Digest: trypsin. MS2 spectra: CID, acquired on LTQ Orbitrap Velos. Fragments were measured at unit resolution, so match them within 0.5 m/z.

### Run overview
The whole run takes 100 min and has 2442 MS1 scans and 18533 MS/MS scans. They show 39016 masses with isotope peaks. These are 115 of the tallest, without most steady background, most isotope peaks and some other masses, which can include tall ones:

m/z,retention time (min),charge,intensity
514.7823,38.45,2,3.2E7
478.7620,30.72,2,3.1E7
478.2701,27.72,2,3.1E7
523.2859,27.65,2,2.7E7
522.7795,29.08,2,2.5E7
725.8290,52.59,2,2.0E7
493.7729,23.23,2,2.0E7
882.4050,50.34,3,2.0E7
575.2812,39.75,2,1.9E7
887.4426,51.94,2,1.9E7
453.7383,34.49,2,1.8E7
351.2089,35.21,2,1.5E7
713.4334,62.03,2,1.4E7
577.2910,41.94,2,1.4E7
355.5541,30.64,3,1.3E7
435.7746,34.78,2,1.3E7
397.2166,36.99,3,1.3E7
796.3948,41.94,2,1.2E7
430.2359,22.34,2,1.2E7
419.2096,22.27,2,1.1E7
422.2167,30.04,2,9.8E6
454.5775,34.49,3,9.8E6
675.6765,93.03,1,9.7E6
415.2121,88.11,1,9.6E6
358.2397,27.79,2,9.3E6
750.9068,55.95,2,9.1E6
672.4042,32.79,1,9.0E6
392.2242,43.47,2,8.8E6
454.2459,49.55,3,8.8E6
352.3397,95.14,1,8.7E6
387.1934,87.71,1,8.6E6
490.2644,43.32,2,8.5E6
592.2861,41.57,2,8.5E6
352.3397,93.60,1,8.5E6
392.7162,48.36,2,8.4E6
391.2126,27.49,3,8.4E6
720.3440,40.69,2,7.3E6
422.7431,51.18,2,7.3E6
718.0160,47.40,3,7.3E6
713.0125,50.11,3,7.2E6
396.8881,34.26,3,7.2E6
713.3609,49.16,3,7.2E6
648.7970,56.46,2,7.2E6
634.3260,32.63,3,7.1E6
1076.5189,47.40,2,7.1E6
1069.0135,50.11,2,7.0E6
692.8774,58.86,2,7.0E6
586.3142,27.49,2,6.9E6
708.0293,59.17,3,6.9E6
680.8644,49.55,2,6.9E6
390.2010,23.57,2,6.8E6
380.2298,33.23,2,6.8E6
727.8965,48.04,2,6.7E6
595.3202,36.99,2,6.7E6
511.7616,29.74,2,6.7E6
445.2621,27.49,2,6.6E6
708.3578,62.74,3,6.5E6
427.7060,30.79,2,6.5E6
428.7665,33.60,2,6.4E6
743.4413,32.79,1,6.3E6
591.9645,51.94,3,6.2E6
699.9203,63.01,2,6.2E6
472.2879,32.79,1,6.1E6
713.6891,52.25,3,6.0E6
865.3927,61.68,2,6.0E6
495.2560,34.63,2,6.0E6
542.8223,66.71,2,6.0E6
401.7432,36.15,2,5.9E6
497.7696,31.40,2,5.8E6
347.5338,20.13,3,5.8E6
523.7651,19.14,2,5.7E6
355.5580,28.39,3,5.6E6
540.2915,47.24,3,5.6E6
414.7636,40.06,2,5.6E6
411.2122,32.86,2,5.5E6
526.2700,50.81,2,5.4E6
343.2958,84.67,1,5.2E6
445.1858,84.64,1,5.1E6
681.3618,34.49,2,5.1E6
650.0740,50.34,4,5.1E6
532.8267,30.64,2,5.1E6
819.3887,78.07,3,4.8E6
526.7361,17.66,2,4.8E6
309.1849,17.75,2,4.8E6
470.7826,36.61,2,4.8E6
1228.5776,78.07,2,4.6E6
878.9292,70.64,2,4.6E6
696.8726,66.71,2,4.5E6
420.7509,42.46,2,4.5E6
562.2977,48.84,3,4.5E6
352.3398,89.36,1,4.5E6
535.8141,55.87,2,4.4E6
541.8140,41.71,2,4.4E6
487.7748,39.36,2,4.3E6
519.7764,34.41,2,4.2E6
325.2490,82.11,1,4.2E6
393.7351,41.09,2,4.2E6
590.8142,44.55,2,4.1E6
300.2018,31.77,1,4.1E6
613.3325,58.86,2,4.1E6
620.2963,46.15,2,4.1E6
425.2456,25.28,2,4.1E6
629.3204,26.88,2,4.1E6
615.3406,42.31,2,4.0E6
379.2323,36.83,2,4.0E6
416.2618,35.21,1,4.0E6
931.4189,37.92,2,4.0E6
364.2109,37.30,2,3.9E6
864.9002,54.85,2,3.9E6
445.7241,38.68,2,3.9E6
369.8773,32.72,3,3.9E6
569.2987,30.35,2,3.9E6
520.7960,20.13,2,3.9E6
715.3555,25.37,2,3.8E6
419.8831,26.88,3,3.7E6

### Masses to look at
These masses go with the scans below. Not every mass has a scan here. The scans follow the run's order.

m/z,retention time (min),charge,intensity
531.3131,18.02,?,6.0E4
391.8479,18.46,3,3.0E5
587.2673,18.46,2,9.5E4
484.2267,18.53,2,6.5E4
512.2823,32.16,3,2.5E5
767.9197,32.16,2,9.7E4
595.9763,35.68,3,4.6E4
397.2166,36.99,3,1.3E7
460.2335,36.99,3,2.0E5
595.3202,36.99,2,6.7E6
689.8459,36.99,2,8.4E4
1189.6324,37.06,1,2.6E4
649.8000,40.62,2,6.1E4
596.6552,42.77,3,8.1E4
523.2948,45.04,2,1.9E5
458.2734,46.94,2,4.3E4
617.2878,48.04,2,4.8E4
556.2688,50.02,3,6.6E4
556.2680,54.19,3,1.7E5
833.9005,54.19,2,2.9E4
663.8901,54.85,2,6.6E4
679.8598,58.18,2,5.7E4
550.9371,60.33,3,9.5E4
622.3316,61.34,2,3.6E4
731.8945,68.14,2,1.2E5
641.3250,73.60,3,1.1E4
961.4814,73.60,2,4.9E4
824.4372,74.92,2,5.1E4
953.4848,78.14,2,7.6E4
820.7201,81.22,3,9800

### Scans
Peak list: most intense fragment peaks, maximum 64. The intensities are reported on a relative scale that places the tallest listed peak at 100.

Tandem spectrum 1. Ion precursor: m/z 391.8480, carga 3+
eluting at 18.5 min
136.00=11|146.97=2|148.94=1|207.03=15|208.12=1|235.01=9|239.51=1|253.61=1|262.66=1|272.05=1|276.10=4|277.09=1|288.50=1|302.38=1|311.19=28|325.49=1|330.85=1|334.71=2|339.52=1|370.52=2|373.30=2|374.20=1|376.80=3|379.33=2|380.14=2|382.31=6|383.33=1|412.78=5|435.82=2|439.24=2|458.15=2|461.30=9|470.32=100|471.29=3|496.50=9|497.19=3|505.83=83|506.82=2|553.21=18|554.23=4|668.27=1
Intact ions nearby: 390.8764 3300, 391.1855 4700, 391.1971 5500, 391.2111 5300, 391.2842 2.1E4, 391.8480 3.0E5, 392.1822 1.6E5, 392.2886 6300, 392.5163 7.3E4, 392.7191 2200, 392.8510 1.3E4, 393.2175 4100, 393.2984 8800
What it could be:
  YADRN(deam)GGYTR [very strong, 98%]
Annotated peaks:
136.00  immonium Y
207.03  a(2)+
235.01  b(2)+
276.10  y(2)+
311.19  b(5)++
412.78  y(7)++
439.24  y(3)+
461.30  y(8)-H2O++
470.32  y(8)++
505.83  y(9)++
553.21  y(5)+
554.23  y(5)+ iso1

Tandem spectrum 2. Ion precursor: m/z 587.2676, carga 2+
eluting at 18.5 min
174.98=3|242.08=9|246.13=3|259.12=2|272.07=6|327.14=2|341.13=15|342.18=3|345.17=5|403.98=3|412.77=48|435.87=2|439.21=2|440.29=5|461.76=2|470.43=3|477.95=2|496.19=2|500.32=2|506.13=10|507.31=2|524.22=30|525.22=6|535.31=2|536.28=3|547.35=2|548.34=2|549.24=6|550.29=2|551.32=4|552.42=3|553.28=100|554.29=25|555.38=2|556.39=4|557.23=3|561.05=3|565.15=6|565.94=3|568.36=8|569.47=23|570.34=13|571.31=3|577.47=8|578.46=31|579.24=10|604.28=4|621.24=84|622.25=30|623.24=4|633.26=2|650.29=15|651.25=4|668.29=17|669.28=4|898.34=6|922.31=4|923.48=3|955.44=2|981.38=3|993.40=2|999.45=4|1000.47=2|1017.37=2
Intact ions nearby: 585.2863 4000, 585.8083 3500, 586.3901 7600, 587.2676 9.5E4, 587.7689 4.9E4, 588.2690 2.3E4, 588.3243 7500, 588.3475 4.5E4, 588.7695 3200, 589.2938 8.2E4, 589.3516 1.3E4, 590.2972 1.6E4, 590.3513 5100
The same neutral mass as scan 1, in a different charge state and at about the same time. The peaks in common include that scan's y(3)+, y(5)+ and y(7)++.
What it could be:
  YADRN(deam)GGYTR [very strong, 99%]
Annotated peaks:
174.98  y(1)+
412.77  y(7)++
439.21  y(3)+
496.19  y(4)+
506.13  b(4)+
507.31  b(4)+ iso1
535.31  y(5)-H2O+
536.28  y(5)-NH3+
553.28  y(5)+
554.29  y(5)+ iso1
578.46  precursor-H2O++
604.28  b(5)-NH3+
621.24  b(5)+
622.25  b(5)+ iso1
650.29  y(6)-H2O+ or a(6)+
668.29  y(6)+
669.28  y(6)+ iso1
898.34  b(8)+
922.31  y(8)-NH3+
923.48  y(8)-NH3+ iso1
981.38  b(9)-H2O+
999.45  b(9)+
1000.47  b(9)+ iso1

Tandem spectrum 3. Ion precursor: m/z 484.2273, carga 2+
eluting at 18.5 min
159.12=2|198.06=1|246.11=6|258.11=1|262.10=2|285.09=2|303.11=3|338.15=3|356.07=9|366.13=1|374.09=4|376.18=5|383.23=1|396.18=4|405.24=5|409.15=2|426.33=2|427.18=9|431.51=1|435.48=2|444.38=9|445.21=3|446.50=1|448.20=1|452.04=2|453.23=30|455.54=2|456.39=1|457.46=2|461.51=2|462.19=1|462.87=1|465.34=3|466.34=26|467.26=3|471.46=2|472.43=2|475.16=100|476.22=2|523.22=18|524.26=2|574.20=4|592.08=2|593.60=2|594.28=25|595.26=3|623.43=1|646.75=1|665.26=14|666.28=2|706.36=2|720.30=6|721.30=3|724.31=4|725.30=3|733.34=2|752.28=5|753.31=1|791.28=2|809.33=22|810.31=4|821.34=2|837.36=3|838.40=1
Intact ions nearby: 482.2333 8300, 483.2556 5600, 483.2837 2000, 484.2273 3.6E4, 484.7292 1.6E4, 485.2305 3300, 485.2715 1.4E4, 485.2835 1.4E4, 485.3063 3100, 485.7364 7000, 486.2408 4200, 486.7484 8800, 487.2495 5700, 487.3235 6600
What it could be:
  GTGSAAFNDK [very strong, 99%]
Annotated peaks:
159.12  b(2)+
303.11  b(4)+
356.07  b(5)-H2O+
374.09  b(5)+
376.18  y(3)+
405.24  y(8)++
427.18  b(6)-H2O+
445.21  b(6)+
475.16  precursor-H2O++
523.22  y(4)+
524.26  y(4)+ iso1
574.20  b(7)-H2O+
594.28  y(5)+
595.26  y(5)+ iso1
665.26  y(6)+
666.28  y(6)+ iso1
752.28  y(7)+
753.31  y(7)+ iso1
809.33  y(8)+
810.31  y(8)+ iso1

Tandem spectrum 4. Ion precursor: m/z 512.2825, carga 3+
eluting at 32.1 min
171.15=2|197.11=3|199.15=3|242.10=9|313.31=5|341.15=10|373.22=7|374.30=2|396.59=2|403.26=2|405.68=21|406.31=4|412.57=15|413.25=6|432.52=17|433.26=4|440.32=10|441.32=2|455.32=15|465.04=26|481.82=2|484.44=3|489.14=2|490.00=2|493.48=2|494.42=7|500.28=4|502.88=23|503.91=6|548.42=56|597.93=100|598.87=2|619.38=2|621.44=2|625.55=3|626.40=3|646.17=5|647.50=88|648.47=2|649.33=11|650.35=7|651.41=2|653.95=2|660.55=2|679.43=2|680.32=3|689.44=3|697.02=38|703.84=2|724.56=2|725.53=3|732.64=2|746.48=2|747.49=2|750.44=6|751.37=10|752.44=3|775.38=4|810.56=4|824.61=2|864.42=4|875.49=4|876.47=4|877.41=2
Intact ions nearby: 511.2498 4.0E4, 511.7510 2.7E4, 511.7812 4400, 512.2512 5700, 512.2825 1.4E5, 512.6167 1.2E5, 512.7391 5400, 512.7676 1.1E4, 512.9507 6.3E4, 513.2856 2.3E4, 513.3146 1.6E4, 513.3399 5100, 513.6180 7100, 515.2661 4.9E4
What it could be:
  AAVVVADVPSHTNVR [very strong, 99%]
Annotated peaks:
242.10  b(3)+
341.15  b(4)+
405.68  y(7)++
440.32  b(5)+
441.32  b(5)+ iso1
455.32  y(8)++ or b(10)++
465.04  y(13)+++
548.42  y(10)++
597.93  y(11)++
647.50  y(12)++
697.02  y(13)++
725.53  b(8)+
810.56  y(7)+

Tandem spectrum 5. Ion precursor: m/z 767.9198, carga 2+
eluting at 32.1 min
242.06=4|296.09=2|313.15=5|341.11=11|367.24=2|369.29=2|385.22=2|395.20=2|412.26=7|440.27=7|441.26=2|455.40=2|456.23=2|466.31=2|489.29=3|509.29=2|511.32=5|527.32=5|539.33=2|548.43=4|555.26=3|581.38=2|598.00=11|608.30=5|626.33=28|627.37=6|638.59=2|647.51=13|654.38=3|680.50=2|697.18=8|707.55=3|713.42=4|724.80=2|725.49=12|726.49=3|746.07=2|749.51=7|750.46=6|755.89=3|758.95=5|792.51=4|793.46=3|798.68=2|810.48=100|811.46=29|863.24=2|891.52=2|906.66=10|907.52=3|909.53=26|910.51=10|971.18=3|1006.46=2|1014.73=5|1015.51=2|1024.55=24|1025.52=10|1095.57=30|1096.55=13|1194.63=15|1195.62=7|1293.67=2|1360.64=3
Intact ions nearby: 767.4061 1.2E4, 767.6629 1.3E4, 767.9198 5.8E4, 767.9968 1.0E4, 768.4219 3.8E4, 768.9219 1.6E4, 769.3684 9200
Same neutral mass as scan 4, at another charge and at about the same time. Recurring here: scan 4's b(3)+, b(4)+, b(5)+, b(8)+, y(7)+, y(10)++, y(11)++ and y(12)++.
What it could be:
  AAVVVADVPSHTNVR [very strong, 99%]
Annotated peaks:
242.06  b(3)+
313.15  a(4)+
341.11  b(4)+
412.26  a(5)+
440.27  b(5)+
441.26  b(5)+ iso1
489.29  y(4)+
511.32  b(6)+
548.43  y(10)++
598.00  y(11)++
626.33  y(5)+ or b(7)+
647.51  y(12)++
707.55  b(8)-H2O+
713.42  y(6)+
725.49  b(8)+
726.49  b(8)+ iso1
758.95  precursor-H2O++
792.51  y(7)-H2O+
810.48  y(7)+
811.46  y(7)+ iso1
909.53  y(8)+ or b(10)+
1024.55  y(9)+
1025.52  y(9)+ iso1
1095.57  y(10)+
1096.55  y(10)+ iso1
1194.63  y(11)+
1195.62  y(11)+ iso1
1293.67  y(12)+
1360.64  b(14)+

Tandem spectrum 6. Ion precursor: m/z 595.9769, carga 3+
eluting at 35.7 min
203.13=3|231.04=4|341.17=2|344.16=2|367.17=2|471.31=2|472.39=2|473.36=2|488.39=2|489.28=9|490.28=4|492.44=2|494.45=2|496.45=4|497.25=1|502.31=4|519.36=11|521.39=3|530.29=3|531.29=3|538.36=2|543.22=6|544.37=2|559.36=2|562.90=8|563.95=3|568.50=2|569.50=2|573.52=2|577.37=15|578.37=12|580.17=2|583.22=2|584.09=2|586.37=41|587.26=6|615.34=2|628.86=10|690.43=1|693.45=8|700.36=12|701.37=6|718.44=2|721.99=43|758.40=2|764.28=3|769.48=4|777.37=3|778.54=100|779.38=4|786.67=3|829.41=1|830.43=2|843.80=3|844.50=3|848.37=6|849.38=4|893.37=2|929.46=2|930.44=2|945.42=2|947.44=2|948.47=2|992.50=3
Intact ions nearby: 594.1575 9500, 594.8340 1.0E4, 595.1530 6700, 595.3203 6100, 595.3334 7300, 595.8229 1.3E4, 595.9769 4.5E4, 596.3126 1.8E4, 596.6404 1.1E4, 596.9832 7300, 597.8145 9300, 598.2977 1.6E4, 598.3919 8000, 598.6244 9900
What it could be:
  VMLGETNPADSKPGTIR [very strong, 98%]
Annotated peaks:
203.13  a(2)+
231.04  b(2)+
502.31  a(5)+
519.36  y(15)+++
521.39  y(10)++
530.29  b(5)+
543.22  y(5)+
544.37  y(5)+ iso1
562.90  y(16)+++
628.86  y(12)++
693.45  y(13)++
721.99  y(14)++
758.40  y(7)+
778.54  y(15)++

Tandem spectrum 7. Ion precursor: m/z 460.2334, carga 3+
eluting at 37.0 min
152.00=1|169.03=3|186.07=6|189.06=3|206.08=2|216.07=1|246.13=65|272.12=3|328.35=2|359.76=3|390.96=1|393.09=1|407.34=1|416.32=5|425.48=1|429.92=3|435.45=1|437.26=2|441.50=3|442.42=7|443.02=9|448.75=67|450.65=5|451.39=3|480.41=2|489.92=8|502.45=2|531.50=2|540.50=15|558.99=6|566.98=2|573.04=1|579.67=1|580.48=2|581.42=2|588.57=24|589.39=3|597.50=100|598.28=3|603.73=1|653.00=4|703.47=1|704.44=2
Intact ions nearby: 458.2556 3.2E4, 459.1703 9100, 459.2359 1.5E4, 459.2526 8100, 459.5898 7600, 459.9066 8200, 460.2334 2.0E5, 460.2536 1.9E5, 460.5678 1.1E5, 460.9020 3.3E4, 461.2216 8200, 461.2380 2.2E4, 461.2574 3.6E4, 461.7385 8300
What it could be:
  GQNTFLHTSFAR [very strong, 99%]
Annotated peaks:
169.03  b(2)-NH3+
186.07  b(2)+
246.13  y(2)+
359.76  y(6)++
416.32  y(7)++
489.92  y(8)++
540.50  y(9)++
581.42  y(5)+
588.57  y(10)-H2O++
597.50  y(10)++

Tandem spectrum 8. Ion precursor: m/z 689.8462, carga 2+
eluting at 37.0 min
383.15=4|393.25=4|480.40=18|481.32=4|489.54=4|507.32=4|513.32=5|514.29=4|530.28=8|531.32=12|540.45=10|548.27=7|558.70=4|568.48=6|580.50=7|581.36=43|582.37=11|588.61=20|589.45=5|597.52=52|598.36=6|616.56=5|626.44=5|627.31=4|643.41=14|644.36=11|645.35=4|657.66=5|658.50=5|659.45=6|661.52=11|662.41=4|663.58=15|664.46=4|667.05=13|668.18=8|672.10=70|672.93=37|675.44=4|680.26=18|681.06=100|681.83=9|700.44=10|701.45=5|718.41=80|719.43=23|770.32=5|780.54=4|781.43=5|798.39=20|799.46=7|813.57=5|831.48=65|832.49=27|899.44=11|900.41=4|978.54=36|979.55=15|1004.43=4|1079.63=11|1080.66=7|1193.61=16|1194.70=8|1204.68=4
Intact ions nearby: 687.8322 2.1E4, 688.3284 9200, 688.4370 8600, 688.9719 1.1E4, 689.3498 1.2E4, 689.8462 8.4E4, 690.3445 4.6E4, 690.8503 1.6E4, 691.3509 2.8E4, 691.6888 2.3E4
The same neutral mass as scan 7, at another charge and at about the same time. Shared peaks include scan 7's y(5)+, y(9)++ and y(10)++.
What it could be:
  GQNTFLHTSFAR [very strong, 99%]
Annotated peaks:
383.15  b(4)-H2O+
393.25  y(3)+
480.40  y(4)+
481.32  y(4)+ iso1
530.28  b(5)-H2O+
531.32  b(5)-NH3+ or y(9)-H2O++
540.45  y(9)++
548.27  b(5)+
581.36  y(5)+
582.37  y(5)+ iso1
597.52  y(10)++
643.41  b(6)-H2O+
661.52  y(11)++ or b(6)+
681.06  precursor-H2O++
700.44  y(6)-H2O+
718.41  y(6)+
719.43  y(6)+ iso1
780.54  b(7)-H2O+
781.43  b(7)-NH3+
798.39  b(7)+
799.46  b(7)+ iso1
813.57  y(7)-H2O+
831.48  y(7)+
832.49  y(7)+ iso1
899.44  b(8)+
900.41  b(8)+ iso1
978.54  y(8)+
979.55  y(8)+ iso1
1079.63  y(9)+
1080.66  y(9)+ iso1
1193.61  y(10)+
1194.70  y(10)+ iso1
1204.68  b(11)+

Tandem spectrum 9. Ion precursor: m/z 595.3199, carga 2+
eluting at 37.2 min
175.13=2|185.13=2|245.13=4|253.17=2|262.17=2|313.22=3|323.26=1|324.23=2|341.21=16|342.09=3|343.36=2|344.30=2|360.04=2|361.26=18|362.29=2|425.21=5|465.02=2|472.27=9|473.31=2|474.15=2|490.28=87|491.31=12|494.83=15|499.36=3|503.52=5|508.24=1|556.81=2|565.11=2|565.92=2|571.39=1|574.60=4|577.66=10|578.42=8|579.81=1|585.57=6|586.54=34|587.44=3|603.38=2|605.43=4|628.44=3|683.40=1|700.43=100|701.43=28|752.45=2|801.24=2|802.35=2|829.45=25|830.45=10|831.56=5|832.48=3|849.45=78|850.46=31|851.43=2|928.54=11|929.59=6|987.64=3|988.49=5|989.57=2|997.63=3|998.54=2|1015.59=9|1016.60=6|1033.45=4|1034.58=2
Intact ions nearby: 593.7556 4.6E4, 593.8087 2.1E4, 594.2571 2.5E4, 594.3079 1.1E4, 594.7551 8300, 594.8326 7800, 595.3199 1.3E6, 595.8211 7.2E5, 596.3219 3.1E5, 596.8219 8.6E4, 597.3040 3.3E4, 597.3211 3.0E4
What it could be:
  ALRPFDQ(deam)VSR [very strong, 99%]
Annotated peaks:
175.13  y(1)+
185.13  b(2)+
245.13  y(2)-NH3+
262.17  y(2)+
313.22  a(3)+
323.26  b(3)-H2O+
324.23  b(3)-NH3+
341.21  b(3)+
361.26  y(3)+
362.29  y(3)+ iso1
425.21  y(7)++
472.27  y(4)-H2O+
490.28  y(4)+
491.31  y(4)+ iso1
586.54  precursor-H2O++
605.43  y(5)+
700.43  b(6)+
701.43  b(6)+ iso1
752.45  y(6)+
829.45  b(7)+
830.45  b(7)+ iso1
849.45  y(7)+
850.46  y(7)+ iso1
928.54  b(8)+
929.59  b(8)+ iso1
988.49  y(8)-NH3+
989.57  y(8)-NH3+ iso1
997.63  b(9)-H2O+
1015.59  b(9)+
1016.60  b(9)+ iso1

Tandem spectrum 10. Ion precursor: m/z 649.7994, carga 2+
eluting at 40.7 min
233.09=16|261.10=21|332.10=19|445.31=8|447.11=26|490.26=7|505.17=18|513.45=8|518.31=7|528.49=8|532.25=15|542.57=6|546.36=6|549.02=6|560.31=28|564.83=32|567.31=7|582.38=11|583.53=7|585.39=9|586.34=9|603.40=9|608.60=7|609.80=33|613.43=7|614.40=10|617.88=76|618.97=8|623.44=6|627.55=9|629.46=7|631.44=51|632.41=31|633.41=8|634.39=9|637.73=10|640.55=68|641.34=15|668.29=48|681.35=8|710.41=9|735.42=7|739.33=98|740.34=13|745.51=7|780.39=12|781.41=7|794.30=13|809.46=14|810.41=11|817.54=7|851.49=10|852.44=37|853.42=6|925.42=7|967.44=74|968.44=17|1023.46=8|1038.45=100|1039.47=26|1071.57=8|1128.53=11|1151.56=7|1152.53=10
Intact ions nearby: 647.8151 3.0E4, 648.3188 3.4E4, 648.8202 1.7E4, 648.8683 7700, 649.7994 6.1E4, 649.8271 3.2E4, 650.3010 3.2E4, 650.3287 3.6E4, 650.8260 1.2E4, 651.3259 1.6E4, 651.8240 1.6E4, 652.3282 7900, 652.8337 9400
What it could be:
  M(ox)LADIAYNDEK [very strong, 99%]
Annotated peaks:
233.09  a(2)+
261.10  b(2)+
332.10  b(3)+
447.11  b(4)+
505.17  y(4)+
532.25  a(5)+
560.31  b(5)+
567.31  y(10)-H2O++
613.43  b(6)-H2O+
631.44  b(6)+
640.55  precursor-H2O++
668.29  y(5)+
739.33  y(6)+
740.34  y(6)+ iso1
794.30  b(7)+
852.44  y(7)+
853.42  y(7)+ iso1
967.44  y(8)+
968.44  y(8)+ iso1
1023.46  b(9)+
1038.45  y(9)+
1039.47  y(9)+ iso1
1151.56  y(10)+
1152.53  b(10)+

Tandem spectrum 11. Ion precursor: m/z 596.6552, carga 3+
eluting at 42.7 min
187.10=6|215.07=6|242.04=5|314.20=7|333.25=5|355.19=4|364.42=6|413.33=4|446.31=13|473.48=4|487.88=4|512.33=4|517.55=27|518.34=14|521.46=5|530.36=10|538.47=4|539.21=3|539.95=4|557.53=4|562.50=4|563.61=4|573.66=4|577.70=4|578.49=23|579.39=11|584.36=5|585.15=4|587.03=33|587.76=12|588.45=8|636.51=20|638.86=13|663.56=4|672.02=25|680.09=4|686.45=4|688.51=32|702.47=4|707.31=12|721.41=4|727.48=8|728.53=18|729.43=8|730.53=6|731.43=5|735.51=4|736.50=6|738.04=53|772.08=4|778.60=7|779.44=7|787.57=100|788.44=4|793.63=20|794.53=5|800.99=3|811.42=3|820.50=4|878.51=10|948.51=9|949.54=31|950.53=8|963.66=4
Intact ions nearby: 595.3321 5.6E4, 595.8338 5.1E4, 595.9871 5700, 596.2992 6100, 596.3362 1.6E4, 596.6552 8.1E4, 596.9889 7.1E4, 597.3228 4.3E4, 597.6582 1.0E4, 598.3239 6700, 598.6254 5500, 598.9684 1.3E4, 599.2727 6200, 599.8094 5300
What it could be:
  TLVVVTDDDKNAALSAR [very strong, 99%]
Annotated peaks:
215.07  b(2)+
314.20  b(3)+
333.25  y(3)+
446.31  y(4)+
473.48  y(9)++
512.33  b(5)+
517.55  y(5)+
588.45  y(6)+
636.51  b(12)++
638.86  y(12)++
672.02  b(13)++
688.51  y(13)++
702.47  y(7)+
728.53  b(7)+ or b(14)++
738.04  y(14)++
772.08  b(15)++
787.57  y(15)++

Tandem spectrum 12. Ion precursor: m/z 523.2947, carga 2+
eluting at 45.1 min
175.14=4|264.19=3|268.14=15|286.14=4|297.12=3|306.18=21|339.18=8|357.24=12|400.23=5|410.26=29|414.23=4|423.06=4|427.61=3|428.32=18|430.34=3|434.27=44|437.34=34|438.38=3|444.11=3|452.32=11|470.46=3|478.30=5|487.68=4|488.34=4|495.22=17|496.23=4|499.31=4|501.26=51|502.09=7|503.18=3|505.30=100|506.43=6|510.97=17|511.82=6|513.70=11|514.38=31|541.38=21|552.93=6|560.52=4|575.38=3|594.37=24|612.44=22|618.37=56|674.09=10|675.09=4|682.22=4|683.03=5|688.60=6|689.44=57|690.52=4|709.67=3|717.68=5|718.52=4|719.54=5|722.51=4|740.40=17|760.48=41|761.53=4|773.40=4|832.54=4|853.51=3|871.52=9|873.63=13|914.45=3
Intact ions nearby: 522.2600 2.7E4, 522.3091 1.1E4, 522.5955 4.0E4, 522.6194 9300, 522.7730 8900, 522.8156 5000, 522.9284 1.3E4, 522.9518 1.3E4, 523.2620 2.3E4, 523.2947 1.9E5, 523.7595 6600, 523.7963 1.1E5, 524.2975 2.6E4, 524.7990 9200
What it could be:
  ATIAALAQMR [very strong, 99%]
Annotated peaks:
175.14  y(1)+
268.14  b(3)-H2O+
286.14  b(3)+
306.18  y(2)+
339.18  b(4)-H2O+
357.24  b(4)+
410.26  b(5)-H2O+
428.32  b(5)+
434.27  y(3)+
437.34  y(8)++
505.30  y(4)+
506.43  y(4)+ iso1
514.38  precursor-H2O++
541.38  b(6)+
594.37  b(7)-H2O+
612.44  b(7)+
618.37  y(5)+
689.44  y(6)+
690.52  y(6)+ iso1
722.51  b(8)-H2O+
740.40  b(8)+
760.48  y(7)+
761.53  y(7)+ iso1
853.51  b(9)-H2O+
871.52  b(9)+
873.63  y(8)+

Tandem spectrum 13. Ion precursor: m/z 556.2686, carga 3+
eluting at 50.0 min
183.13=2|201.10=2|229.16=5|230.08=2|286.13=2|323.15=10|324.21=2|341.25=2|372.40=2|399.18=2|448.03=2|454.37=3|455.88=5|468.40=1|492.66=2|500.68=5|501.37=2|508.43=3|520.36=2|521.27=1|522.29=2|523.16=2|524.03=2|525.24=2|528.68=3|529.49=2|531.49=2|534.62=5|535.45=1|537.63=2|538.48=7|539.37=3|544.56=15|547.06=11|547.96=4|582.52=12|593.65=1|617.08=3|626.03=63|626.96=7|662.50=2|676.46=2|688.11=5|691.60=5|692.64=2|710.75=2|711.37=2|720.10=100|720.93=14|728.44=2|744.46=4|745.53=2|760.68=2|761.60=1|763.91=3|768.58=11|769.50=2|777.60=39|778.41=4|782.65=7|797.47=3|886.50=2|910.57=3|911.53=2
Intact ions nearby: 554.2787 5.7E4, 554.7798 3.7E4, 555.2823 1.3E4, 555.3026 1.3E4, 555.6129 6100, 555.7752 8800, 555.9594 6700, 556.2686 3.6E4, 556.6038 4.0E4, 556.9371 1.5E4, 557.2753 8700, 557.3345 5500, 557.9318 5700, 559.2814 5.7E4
What it could be:
  LDGMSYSQLM(ox)GALHK [strong, 95%]
Annotated peaks:
201.10  a(2)+
229.16  b(2)+
399.18  b(4)-H2O+
500.68  y(9)++
525.24  y(5)+
582.52  y(10)++
626.03  y(11)++
691.60  y(12)++
720.10  y(13)++
768.58  y(14)-H2O++
777.60  y(14)++

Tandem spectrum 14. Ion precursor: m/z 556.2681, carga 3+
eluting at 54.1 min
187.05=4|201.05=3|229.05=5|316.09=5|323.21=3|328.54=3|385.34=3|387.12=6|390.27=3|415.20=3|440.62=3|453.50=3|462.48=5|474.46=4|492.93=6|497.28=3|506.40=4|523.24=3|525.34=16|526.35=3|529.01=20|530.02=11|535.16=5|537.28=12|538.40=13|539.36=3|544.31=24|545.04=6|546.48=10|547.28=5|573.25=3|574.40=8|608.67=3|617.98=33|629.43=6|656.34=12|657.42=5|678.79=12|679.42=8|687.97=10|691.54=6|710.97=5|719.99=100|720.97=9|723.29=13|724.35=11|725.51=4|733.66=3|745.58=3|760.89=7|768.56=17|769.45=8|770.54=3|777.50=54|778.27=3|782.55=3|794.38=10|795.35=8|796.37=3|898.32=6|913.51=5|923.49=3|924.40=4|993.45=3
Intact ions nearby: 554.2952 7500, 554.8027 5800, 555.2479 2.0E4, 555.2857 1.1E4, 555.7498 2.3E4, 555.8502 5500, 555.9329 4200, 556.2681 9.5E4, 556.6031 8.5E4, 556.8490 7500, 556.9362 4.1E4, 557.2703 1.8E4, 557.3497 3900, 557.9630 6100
Same precursor as scan 13, but 4 min later. A modification may sit on another residue here, which would move the fragments between the two sites. Shared peaks include that scan's b(2)+, y(5)+, y(12)++, y(13)++ and y(14)++.
What it could be:
  LDGM(ox)SYSQLMGALHK [very strong, 99%]
Annotated peaks:
201.05  a(2)+
229.05  b(2)+
385.34  y(7)++
415.20  b(4)-H2O+
492.93  y(9)++
525.34  y(5)+
526.35  y(5)+ iso1
574.40  y(10)++
617.98  y(11)++
656.34  y(6)+
657.42  y(6)+ iso1
691.54  y(12)++
719.99  y(13)++
760.89  b(14)++
768.56  y(14)-H2O++
777.50  y(14)++
898.32  b(8)+

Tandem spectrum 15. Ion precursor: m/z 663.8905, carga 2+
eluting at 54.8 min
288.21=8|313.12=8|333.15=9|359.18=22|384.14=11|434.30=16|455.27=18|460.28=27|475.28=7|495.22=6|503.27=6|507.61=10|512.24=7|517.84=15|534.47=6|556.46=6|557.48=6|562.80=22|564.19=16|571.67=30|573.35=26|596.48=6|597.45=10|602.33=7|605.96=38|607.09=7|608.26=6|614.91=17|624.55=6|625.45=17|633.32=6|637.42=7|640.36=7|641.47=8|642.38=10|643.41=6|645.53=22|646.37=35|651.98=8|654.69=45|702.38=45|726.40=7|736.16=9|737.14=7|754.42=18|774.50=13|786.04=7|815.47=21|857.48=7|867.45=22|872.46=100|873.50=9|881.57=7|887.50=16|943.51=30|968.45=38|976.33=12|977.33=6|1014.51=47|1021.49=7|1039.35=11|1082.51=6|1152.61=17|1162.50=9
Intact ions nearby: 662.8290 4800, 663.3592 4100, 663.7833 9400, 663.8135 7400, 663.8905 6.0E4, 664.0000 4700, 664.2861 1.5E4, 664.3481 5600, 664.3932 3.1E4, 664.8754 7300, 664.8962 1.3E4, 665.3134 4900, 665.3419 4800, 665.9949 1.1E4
What it could be:
  ALQAAGLEITAIR [very strong, 99%]
Annotated peaks:
288.21  y(2)+
313.12  b(3)+
359.18  y(3)+
384.14  b(4)+
455.27  b(5)+
460.28  y(4)+
495.22  b(6)-NH3+
512.24  b(6)+
556.46  y(5)-NH3+
571.67  y(11)++
573.35  y(5)+
625.45  b(7)+
654.69  precursor-H2O++
702.38  y(6)+
726.40  a(8)+
754.42  b(8)+
815.47  y(7)+
867.45  b(9)+
872.46  y(8)+
873.50  y(8)+ iso1
943.51  y(9)+
968.45  b(10)+
1014.51  y(10)+
1021.49  b(11)-H2O+
1152.61  b(12)+

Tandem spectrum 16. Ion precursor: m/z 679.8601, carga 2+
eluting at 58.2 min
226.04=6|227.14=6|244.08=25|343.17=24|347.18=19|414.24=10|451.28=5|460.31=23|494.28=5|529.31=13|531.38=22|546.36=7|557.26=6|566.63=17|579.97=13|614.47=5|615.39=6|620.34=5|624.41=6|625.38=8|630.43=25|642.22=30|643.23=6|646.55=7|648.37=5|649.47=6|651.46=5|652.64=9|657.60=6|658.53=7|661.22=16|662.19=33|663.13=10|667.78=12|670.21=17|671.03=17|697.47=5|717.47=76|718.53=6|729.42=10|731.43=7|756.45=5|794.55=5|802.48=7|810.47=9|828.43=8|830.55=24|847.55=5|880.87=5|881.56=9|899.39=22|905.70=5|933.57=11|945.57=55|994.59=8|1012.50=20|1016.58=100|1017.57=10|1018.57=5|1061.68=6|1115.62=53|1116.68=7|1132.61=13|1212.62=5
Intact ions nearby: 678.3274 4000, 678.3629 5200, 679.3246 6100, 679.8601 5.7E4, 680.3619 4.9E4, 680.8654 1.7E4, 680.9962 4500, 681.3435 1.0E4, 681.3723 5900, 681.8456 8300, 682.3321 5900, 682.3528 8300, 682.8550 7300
What it could be:
  DQVADISVAIAEK [very strong, 99%]
Annotated peaks:
226.04  b(2)-H2O+
244.08  b(2)+
343.17  b(3)+
347.18  y(3)+
414.24  b(4)+
460.31  y(4)+
529.31  b(5)+
531.38  y(5)+
624.41  b(6)-H2O+
625.38  b(6)-NH3+
630.43  y(6)+
642.22  b(6)+
643.23  b(6)+ iso1
671.03  precursor-H2O++
717.47  y(7)+
718.53  y(7)+ iso1
729.42  b(7)+
810.47  b(8)-H2O+
828.43  b(8)+
830.55  y(8)+
881.56  b(9)-H2O+
899.39  b(9)+
945.57  y(9)+
994.59  b(10)-H2O+
1012.50  b(10)+
1016.58  y(10)+
1017.57  y(10)+ iso1
1115.62  y(11)+
1116.68  y(11)+ iso1
1212.62  b(12)+

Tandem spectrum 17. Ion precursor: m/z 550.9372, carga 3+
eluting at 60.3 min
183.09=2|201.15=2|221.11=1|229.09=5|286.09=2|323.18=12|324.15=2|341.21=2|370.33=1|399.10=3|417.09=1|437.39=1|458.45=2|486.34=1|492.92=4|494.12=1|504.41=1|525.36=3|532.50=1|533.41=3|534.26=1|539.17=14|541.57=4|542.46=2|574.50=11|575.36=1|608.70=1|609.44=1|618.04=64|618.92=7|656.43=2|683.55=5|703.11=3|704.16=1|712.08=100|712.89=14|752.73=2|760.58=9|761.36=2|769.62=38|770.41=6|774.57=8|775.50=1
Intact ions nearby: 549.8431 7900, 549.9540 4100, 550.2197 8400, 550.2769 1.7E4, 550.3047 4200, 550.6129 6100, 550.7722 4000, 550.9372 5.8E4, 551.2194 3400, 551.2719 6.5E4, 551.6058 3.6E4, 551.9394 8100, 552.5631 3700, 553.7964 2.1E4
Relative to scan 14, this peptide measures about 15.99 Da lighter. The peaks in common include that scan's b(2)+, y(5)+, y(6)+, y(9)++, y(10)++ and y(11)++. Shifted by that mass, divided by the ion's charge: scan 14's y(12)++ to 683.55, y(13)++ to 712.08.
What it could be:
  LDGMSYSQLMGALHK [very strong, 99%]
Annotated peaks:
201.15  a(2)+
229.09  b(2)+
323.18  y(9)-H2O+++
492.92  y(9)++
525.36  y(5)+
574.50  y(10)++
618.04  y(11)++
656.43  y(6)+
683.55  y(12)++
712.08  y(13)++
760.58  y(14)-H2O++
769.62  y(14)++ or y(7)+

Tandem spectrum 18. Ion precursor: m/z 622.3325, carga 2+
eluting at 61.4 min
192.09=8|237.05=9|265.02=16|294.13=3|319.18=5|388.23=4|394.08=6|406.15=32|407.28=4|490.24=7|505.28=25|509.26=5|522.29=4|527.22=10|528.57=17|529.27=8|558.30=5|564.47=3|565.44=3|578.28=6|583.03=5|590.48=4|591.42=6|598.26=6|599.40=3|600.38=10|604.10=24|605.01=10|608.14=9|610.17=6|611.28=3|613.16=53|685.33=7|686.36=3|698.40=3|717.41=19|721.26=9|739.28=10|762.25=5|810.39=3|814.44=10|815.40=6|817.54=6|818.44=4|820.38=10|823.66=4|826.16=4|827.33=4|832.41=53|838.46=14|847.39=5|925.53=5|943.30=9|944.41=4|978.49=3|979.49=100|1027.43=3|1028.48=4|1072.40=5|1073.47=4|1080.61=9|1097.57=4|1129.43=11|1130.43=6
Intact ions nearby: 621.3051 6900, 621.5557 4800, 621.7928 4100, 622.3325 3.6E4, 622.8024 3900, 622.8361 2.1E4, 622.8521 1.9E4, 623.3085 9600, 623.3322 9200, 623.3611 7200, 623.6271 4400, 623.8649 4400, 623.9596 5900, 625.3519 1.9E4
What it could be:
  YTFDVLVSATK [very strong, 99%]
Annotated peaks:
237.05  a(2)+
265.02  b(2)+
319.18  y(3)+
388.23  y(4)-H2O+
394.08  b(3)-H2O+
406.15  y(4)+
407.28  y(4)+ iso1
490.24  y(9)++
505.28  y(5)+
509.26  b(4)-H2O+
527.22  b(4)+
598.26  a(5)+
600.38  y(6)-H2O+
608.14  b(5)-H2O+
613.16  precursor-H2O++
717.41  y(7)+
721.26  b(6)-H2O+
739.28  b(6)+
810.39  a(7)+
814.44  y(8)-H2O+
820.38  b(7)-H2O+
832.41  y(8)+
838.46  b(7)+
925.53  b(8)+
978.49  b(9)-H2O+
979.49  y(9)+
1080.61  y(10)+
1097.57  b(10)+

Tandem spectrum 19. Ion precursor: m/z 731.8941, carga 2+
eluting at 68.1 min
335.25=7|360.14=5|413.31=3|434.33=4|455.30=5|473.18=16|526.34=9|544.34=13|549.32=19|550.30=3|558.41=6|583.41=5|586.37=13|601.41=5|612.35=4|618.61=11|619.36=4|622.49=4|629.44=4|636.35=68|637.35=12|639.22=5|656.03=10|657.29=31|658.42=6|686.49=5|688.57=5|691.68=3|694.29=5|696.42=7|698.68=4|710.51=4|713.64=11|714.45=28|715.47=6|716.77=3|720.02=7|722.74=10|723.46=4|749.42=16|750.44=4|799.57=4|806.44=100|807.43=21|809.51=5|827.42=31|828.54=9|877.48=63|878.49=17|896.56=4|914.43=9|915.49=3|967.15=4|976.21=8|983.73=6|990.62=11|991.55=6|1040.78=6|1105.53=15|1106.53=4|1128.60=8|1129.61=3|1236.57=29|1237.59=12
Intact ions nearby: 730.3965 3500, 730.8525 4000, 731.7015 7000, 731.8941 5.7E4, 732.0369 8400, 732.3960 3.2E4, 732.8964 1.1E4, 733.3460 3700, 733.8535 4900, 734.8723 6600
What it could be:
  IIMDLAGISDVTSK [very strong, 99%]
Annotated peaks:
335.25  y(3)+
434.33  y(4)+
455.30  b(4)-H2O+
473.18  b(4)+
544.34  y(11)-H2O++
549.32  y(5)+
550.30  y(5)+ iso1
558.41  a(5)+
586.37  b(5)+
629.44  a(6)+
636.35  y(6)+
637.35  y(6)+ iso1
639.22  b(6)-H2O+
657.29  b(6)+
658.42  b(6)+ iso1
696.42  b(7)-H2O+
714.45  b(7)+
715.47  b(7)+ iso1
722.74  precursor-H2O++
749.42  y(7)+
750.44  y(7)+ iso1
806.44  y(8)+
807.43  y(8)+ iso1
809.51  b(8)-H2O+
827.42  b(8)+
828.54  b(8)+ iso1
877.48  y(9)+
878.49  y(9)+ iso1
896.56  b(9)-H2O+
914.43  b(9)+
915.49  b(9)+ iso1
990.62  y(10)+
991.55  y(10)+ iso1
1105.53  y(11)+
1106.53  y(11)+ iso1
1128.60  b(11)+
1129.61  b(11)+ iso1
1236.57  y(12)+
1237.59  y(12)+ iso1

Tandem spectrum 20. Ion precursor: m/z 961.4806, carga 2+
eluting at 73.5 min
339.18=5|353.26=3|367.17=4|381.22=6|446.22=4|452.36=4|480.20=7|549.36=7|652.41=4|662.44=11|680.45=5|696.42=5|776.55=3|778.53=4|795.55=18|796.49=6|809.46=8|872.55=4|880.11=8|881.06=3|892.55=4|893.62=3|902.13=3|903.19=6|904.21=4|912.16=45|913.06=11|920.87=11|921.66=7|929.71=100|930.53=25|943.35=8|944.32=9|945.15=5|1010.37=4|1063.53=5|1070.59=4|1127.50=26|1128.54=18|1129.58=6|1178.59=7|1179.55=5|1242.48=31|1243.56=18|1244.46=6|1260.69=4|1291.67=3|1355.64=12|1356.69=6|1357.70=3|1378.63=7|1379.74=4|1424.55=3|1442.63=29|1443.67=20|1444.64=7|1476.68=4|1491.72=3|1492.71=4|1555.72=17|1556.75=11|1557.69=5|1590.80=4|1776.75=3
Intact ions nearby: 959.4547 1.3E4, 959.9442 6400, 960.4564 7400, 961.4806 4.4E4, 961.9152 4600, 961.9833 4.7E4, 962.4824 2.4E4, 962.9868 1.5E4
What it could be:
  VPGILSLDGNM(ox)FSELADK [very strong, 99%]
Annotated peaks:
339.18  a(4)+
367.17  b(4)+
446.22  y(4)+
452.36  a(5)+
480.20  b(5)+
549.36  b(6)-H2O+
652.41  a(7)+
662.44  b(7)-H2O+ or y(6)+
680.45  b(7)+
795.55  b(8)+
796.49  b(8)+ iso1
809.46  y(7)+
912.16  y(17)++
1070.59  y(9)+
1127.50  y(10)+
1128.54  y(10)+ iso1
1242.48  y(11)+
1260.69  b(12)+
1355.64  y(12)+
1356.69  y(12)+ iso1
1424.55  y(13)-H2O+
1442.63  y(13)+
1443.67  y(13)+ iso1
1476.68  b(14)+
1555.72  y(14)+
1556.75  y(14)+ iso1

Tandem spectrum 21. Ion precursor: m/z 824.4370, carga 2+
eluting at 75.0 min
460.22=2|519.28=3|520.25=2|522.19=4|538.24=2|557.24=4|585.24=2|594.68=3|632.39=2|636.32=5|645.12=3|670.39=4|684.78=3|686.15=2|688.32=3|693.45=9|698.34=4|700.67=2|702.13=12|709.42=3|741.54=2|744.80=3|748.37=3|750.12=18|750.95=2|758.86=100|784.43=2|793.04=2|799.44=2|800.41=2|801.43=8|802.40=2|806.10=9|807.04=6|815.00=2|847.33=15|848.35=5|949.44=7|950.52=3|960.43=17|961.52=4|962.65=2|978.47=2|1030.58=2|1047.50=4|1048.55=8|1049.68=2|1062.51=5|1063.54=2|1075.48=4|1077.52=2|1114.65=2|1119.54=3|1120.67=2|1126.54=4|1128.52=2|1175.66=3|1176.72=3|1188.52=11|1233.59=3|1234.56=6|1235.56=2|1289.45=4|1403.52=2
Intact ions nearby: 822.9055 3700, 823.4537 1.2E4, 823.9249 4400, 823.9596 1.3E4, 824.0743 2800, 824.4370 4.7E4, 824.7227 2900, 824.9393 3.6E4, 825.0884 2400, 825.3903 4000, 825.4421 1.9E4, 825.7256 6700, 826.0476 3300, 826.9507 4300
What it could be:
  HAAQNPEVLDITNLI [very strong, 99%]
Annotated peaks:
460.22  y(4)+
522.19  b(5)+
670.39  y(6)-H2O+
688.32  y(6)+
693.45  b(13)-H2O++
748.37  b(7)+
758.86  b(14)++
784.43  y(7)-NH3+
801.43  y(7)+
802.40  y(7)+ iso1
847.33  b(8)+
848.35  b(8)+ iso1
960.43  b(9)+
961.52  b(9)+ iso1
1047.50  a(10)+
1075.48  b(10)+
1126.54  y(10)+
1188.52  b(11)+
1289.45  b(12)+
1403.52  b(13)+

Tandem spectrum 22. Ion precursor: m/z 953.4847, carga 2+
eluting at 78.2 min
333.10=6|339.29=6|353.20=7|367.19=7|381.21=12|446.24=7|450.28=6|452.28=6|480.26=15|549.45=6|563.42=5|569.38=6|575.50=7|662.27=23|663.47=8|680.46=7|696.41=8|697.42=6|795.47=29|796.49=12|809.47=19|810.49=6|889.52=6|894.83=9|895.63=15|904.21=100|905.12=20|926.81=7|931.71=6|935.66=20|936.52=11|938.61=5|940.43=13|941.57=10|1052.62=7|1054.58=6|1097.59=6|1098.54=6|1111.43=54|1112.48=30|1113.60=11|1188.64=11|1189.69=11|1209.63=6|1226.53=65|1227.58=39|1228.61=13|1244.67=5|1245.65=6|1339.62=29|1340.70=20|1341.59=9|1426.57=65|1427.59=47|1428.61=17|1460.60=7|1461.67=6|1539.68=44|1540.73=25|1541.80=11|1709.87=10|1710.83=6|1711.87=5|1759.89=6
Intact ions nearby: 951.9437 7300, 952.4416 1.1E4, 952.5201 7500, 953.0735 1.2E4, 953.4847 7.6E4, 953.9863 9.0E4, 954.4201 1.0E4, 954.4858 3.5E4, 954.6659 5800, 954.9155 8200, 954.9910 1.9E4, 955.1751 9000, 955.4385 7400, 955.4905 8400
Compared with scan 20, the neutral mass is about 15.99 Da lighter. Shared peaks include that scan's b(4)+, b(5)+, b(7)+, b(8)+, y(4)+ and y(7)+. Moved by the same mass: scan 20's b(12)+ to 1244.67, b(14)+ to 1460.60, y(9)+ to 1054.58, y(10)+ to 1111.43, y(11)+ to 1226.53.
What it could be:
  VPGILSLDGNMFSELADK [very strong, 99%]
Annotated peaks:
333.10  y(3)+
339.29  a(4)+
367.19  b(4)+
446.24  y(4)+
452.28  a(5)+
480.26  b(5)+
549.45  b(6)-H2O+
662.27  y(6)+
680.46  b(7)+
795.47  b(8)+
796.49  b(8)+ iso1
809.47  y(7)+
810.49  y(7)+ iso1
904.21  y(17)++
940.43  y(8)+
941.57  y(8)+ iso1
1054.58  y(9)+
1097.59  b(11)+
1111.43  y(10)+
1112.48  y(10)+ iso1
1209.63  y(11)-NH3+
1226.53  y(11)+
1227.58  y(11)+ iso1
1244.67  b(12)+
1339.62  y(12)+
1340.70  y(12)+ iso1
1426.57  y(13)+
1427.59  y(13)+ iso1
1460.60  b(14)+
1461.67  b(14)+ iso1
1539.68  y(14)+
1540.73  y(14)+ iso1
1709.87  y(16)+
1710.83  y(16)+ iso1
1759.89  b(17)+

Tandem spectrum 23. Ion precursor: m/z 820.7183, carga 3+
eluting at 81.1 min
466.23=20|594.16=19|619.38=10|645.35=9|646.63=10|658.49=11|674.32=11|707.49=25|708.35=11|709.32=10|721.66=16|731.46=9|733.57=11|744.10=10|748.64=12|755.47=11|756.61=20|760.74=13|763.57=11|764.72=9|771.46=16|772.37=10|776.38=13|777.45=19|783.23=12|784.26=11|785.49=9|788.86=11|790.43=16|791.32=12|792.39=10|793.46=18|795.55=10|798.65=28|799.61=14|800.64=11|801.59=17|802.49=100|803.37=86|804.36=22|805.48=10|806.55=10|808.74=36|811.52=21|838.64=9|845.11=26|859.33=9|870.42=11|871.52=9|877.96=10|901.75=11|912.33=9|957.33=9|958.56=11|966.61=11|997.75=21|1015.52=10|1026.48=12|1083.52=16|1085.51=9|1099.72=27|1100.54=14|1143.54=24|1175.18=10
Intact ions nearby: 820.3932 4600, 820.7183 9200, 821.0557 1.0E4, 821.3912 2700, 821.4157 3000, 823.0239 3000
What it could be:
  FESFFLSSTEAQ(deam)QSYLQGFSR [moderate, 65%]
  FESFFLSSTEAQQ(deam)SYLQGFSR [very weak, 10%]
  FESFFLSSTEAQQSYLQGFSR as its M+1 isotope [very weak, 10%]
Annotated peaks (top candidate):
466.23  y(4)+
594.16  y(5)+
707.49  y(6)+
708.35  y(6)+ iso1
771.46  b(6)+
772.37  b(6)+ iso1
870.42  y(7)+
957.33  y(8)+
1026.48  b(18)++
1085.51  y(9)+
1143.54  b(20)++

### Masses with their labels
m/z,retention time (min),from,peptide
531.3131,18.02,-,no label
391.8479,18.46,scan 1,YADRN(deam)GGYTR
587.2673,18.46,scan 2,YADRN(deam)GGYTR
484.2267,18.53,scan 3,GTGSAAFNDK
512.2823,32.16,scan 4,AAVVVADVPSHTNVR
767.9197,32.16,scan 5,AAVVVADVPSHTNVR
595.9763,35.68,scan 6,VMLGETNPADSKPGTIR
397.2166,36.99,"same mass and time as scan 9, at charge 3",ALRPFDQ(deam)VSR
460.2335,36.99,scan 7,GQNTFLHTSFAR
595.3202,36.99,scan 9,ALRPFDQ(deam)VSR
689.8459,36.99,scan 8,GQNTFLHTSFAR
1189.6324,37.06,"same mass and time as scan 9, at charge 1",ALRPFDQ(deam)VSR
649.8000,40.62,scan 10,M(ox)LADIAYNDEK
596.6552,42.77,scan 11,TLVVVTDDDKNAALSAR
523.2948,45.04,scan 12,ATIAALAQMR
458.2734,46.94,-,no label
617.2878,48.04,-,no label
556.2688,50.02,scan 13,LDGMSYSQLM(ox)GALHK
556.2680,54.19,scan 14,LDGM(ox)SYSQLMGALHK
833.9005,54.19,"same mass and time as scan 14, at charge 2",LDGM(ox)SYSQLMGALHK
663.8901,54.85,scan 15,ALQAAGLEITAIR
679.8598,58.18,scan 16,DQVADISVAIAEK
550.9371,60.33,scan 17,LDGMSYSQLMGALHK
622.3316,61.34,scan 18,YTFDVLVSATK
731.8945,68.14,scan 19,IIMDLAGISDVTSK
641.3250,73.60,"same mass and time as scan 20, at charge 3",VPGILSLDGNM(ox)FSELADK
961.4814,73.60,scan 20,VPGILSLDGNM(ox)FSELADK
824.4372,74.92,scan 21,HAAQNPEVLDITNLI
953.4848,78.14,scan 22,VPGILSLDGNMFSELADK
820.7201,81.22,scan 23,FESFFLSSTEAQ(deam)QSYLQGFSR (modification uncertain)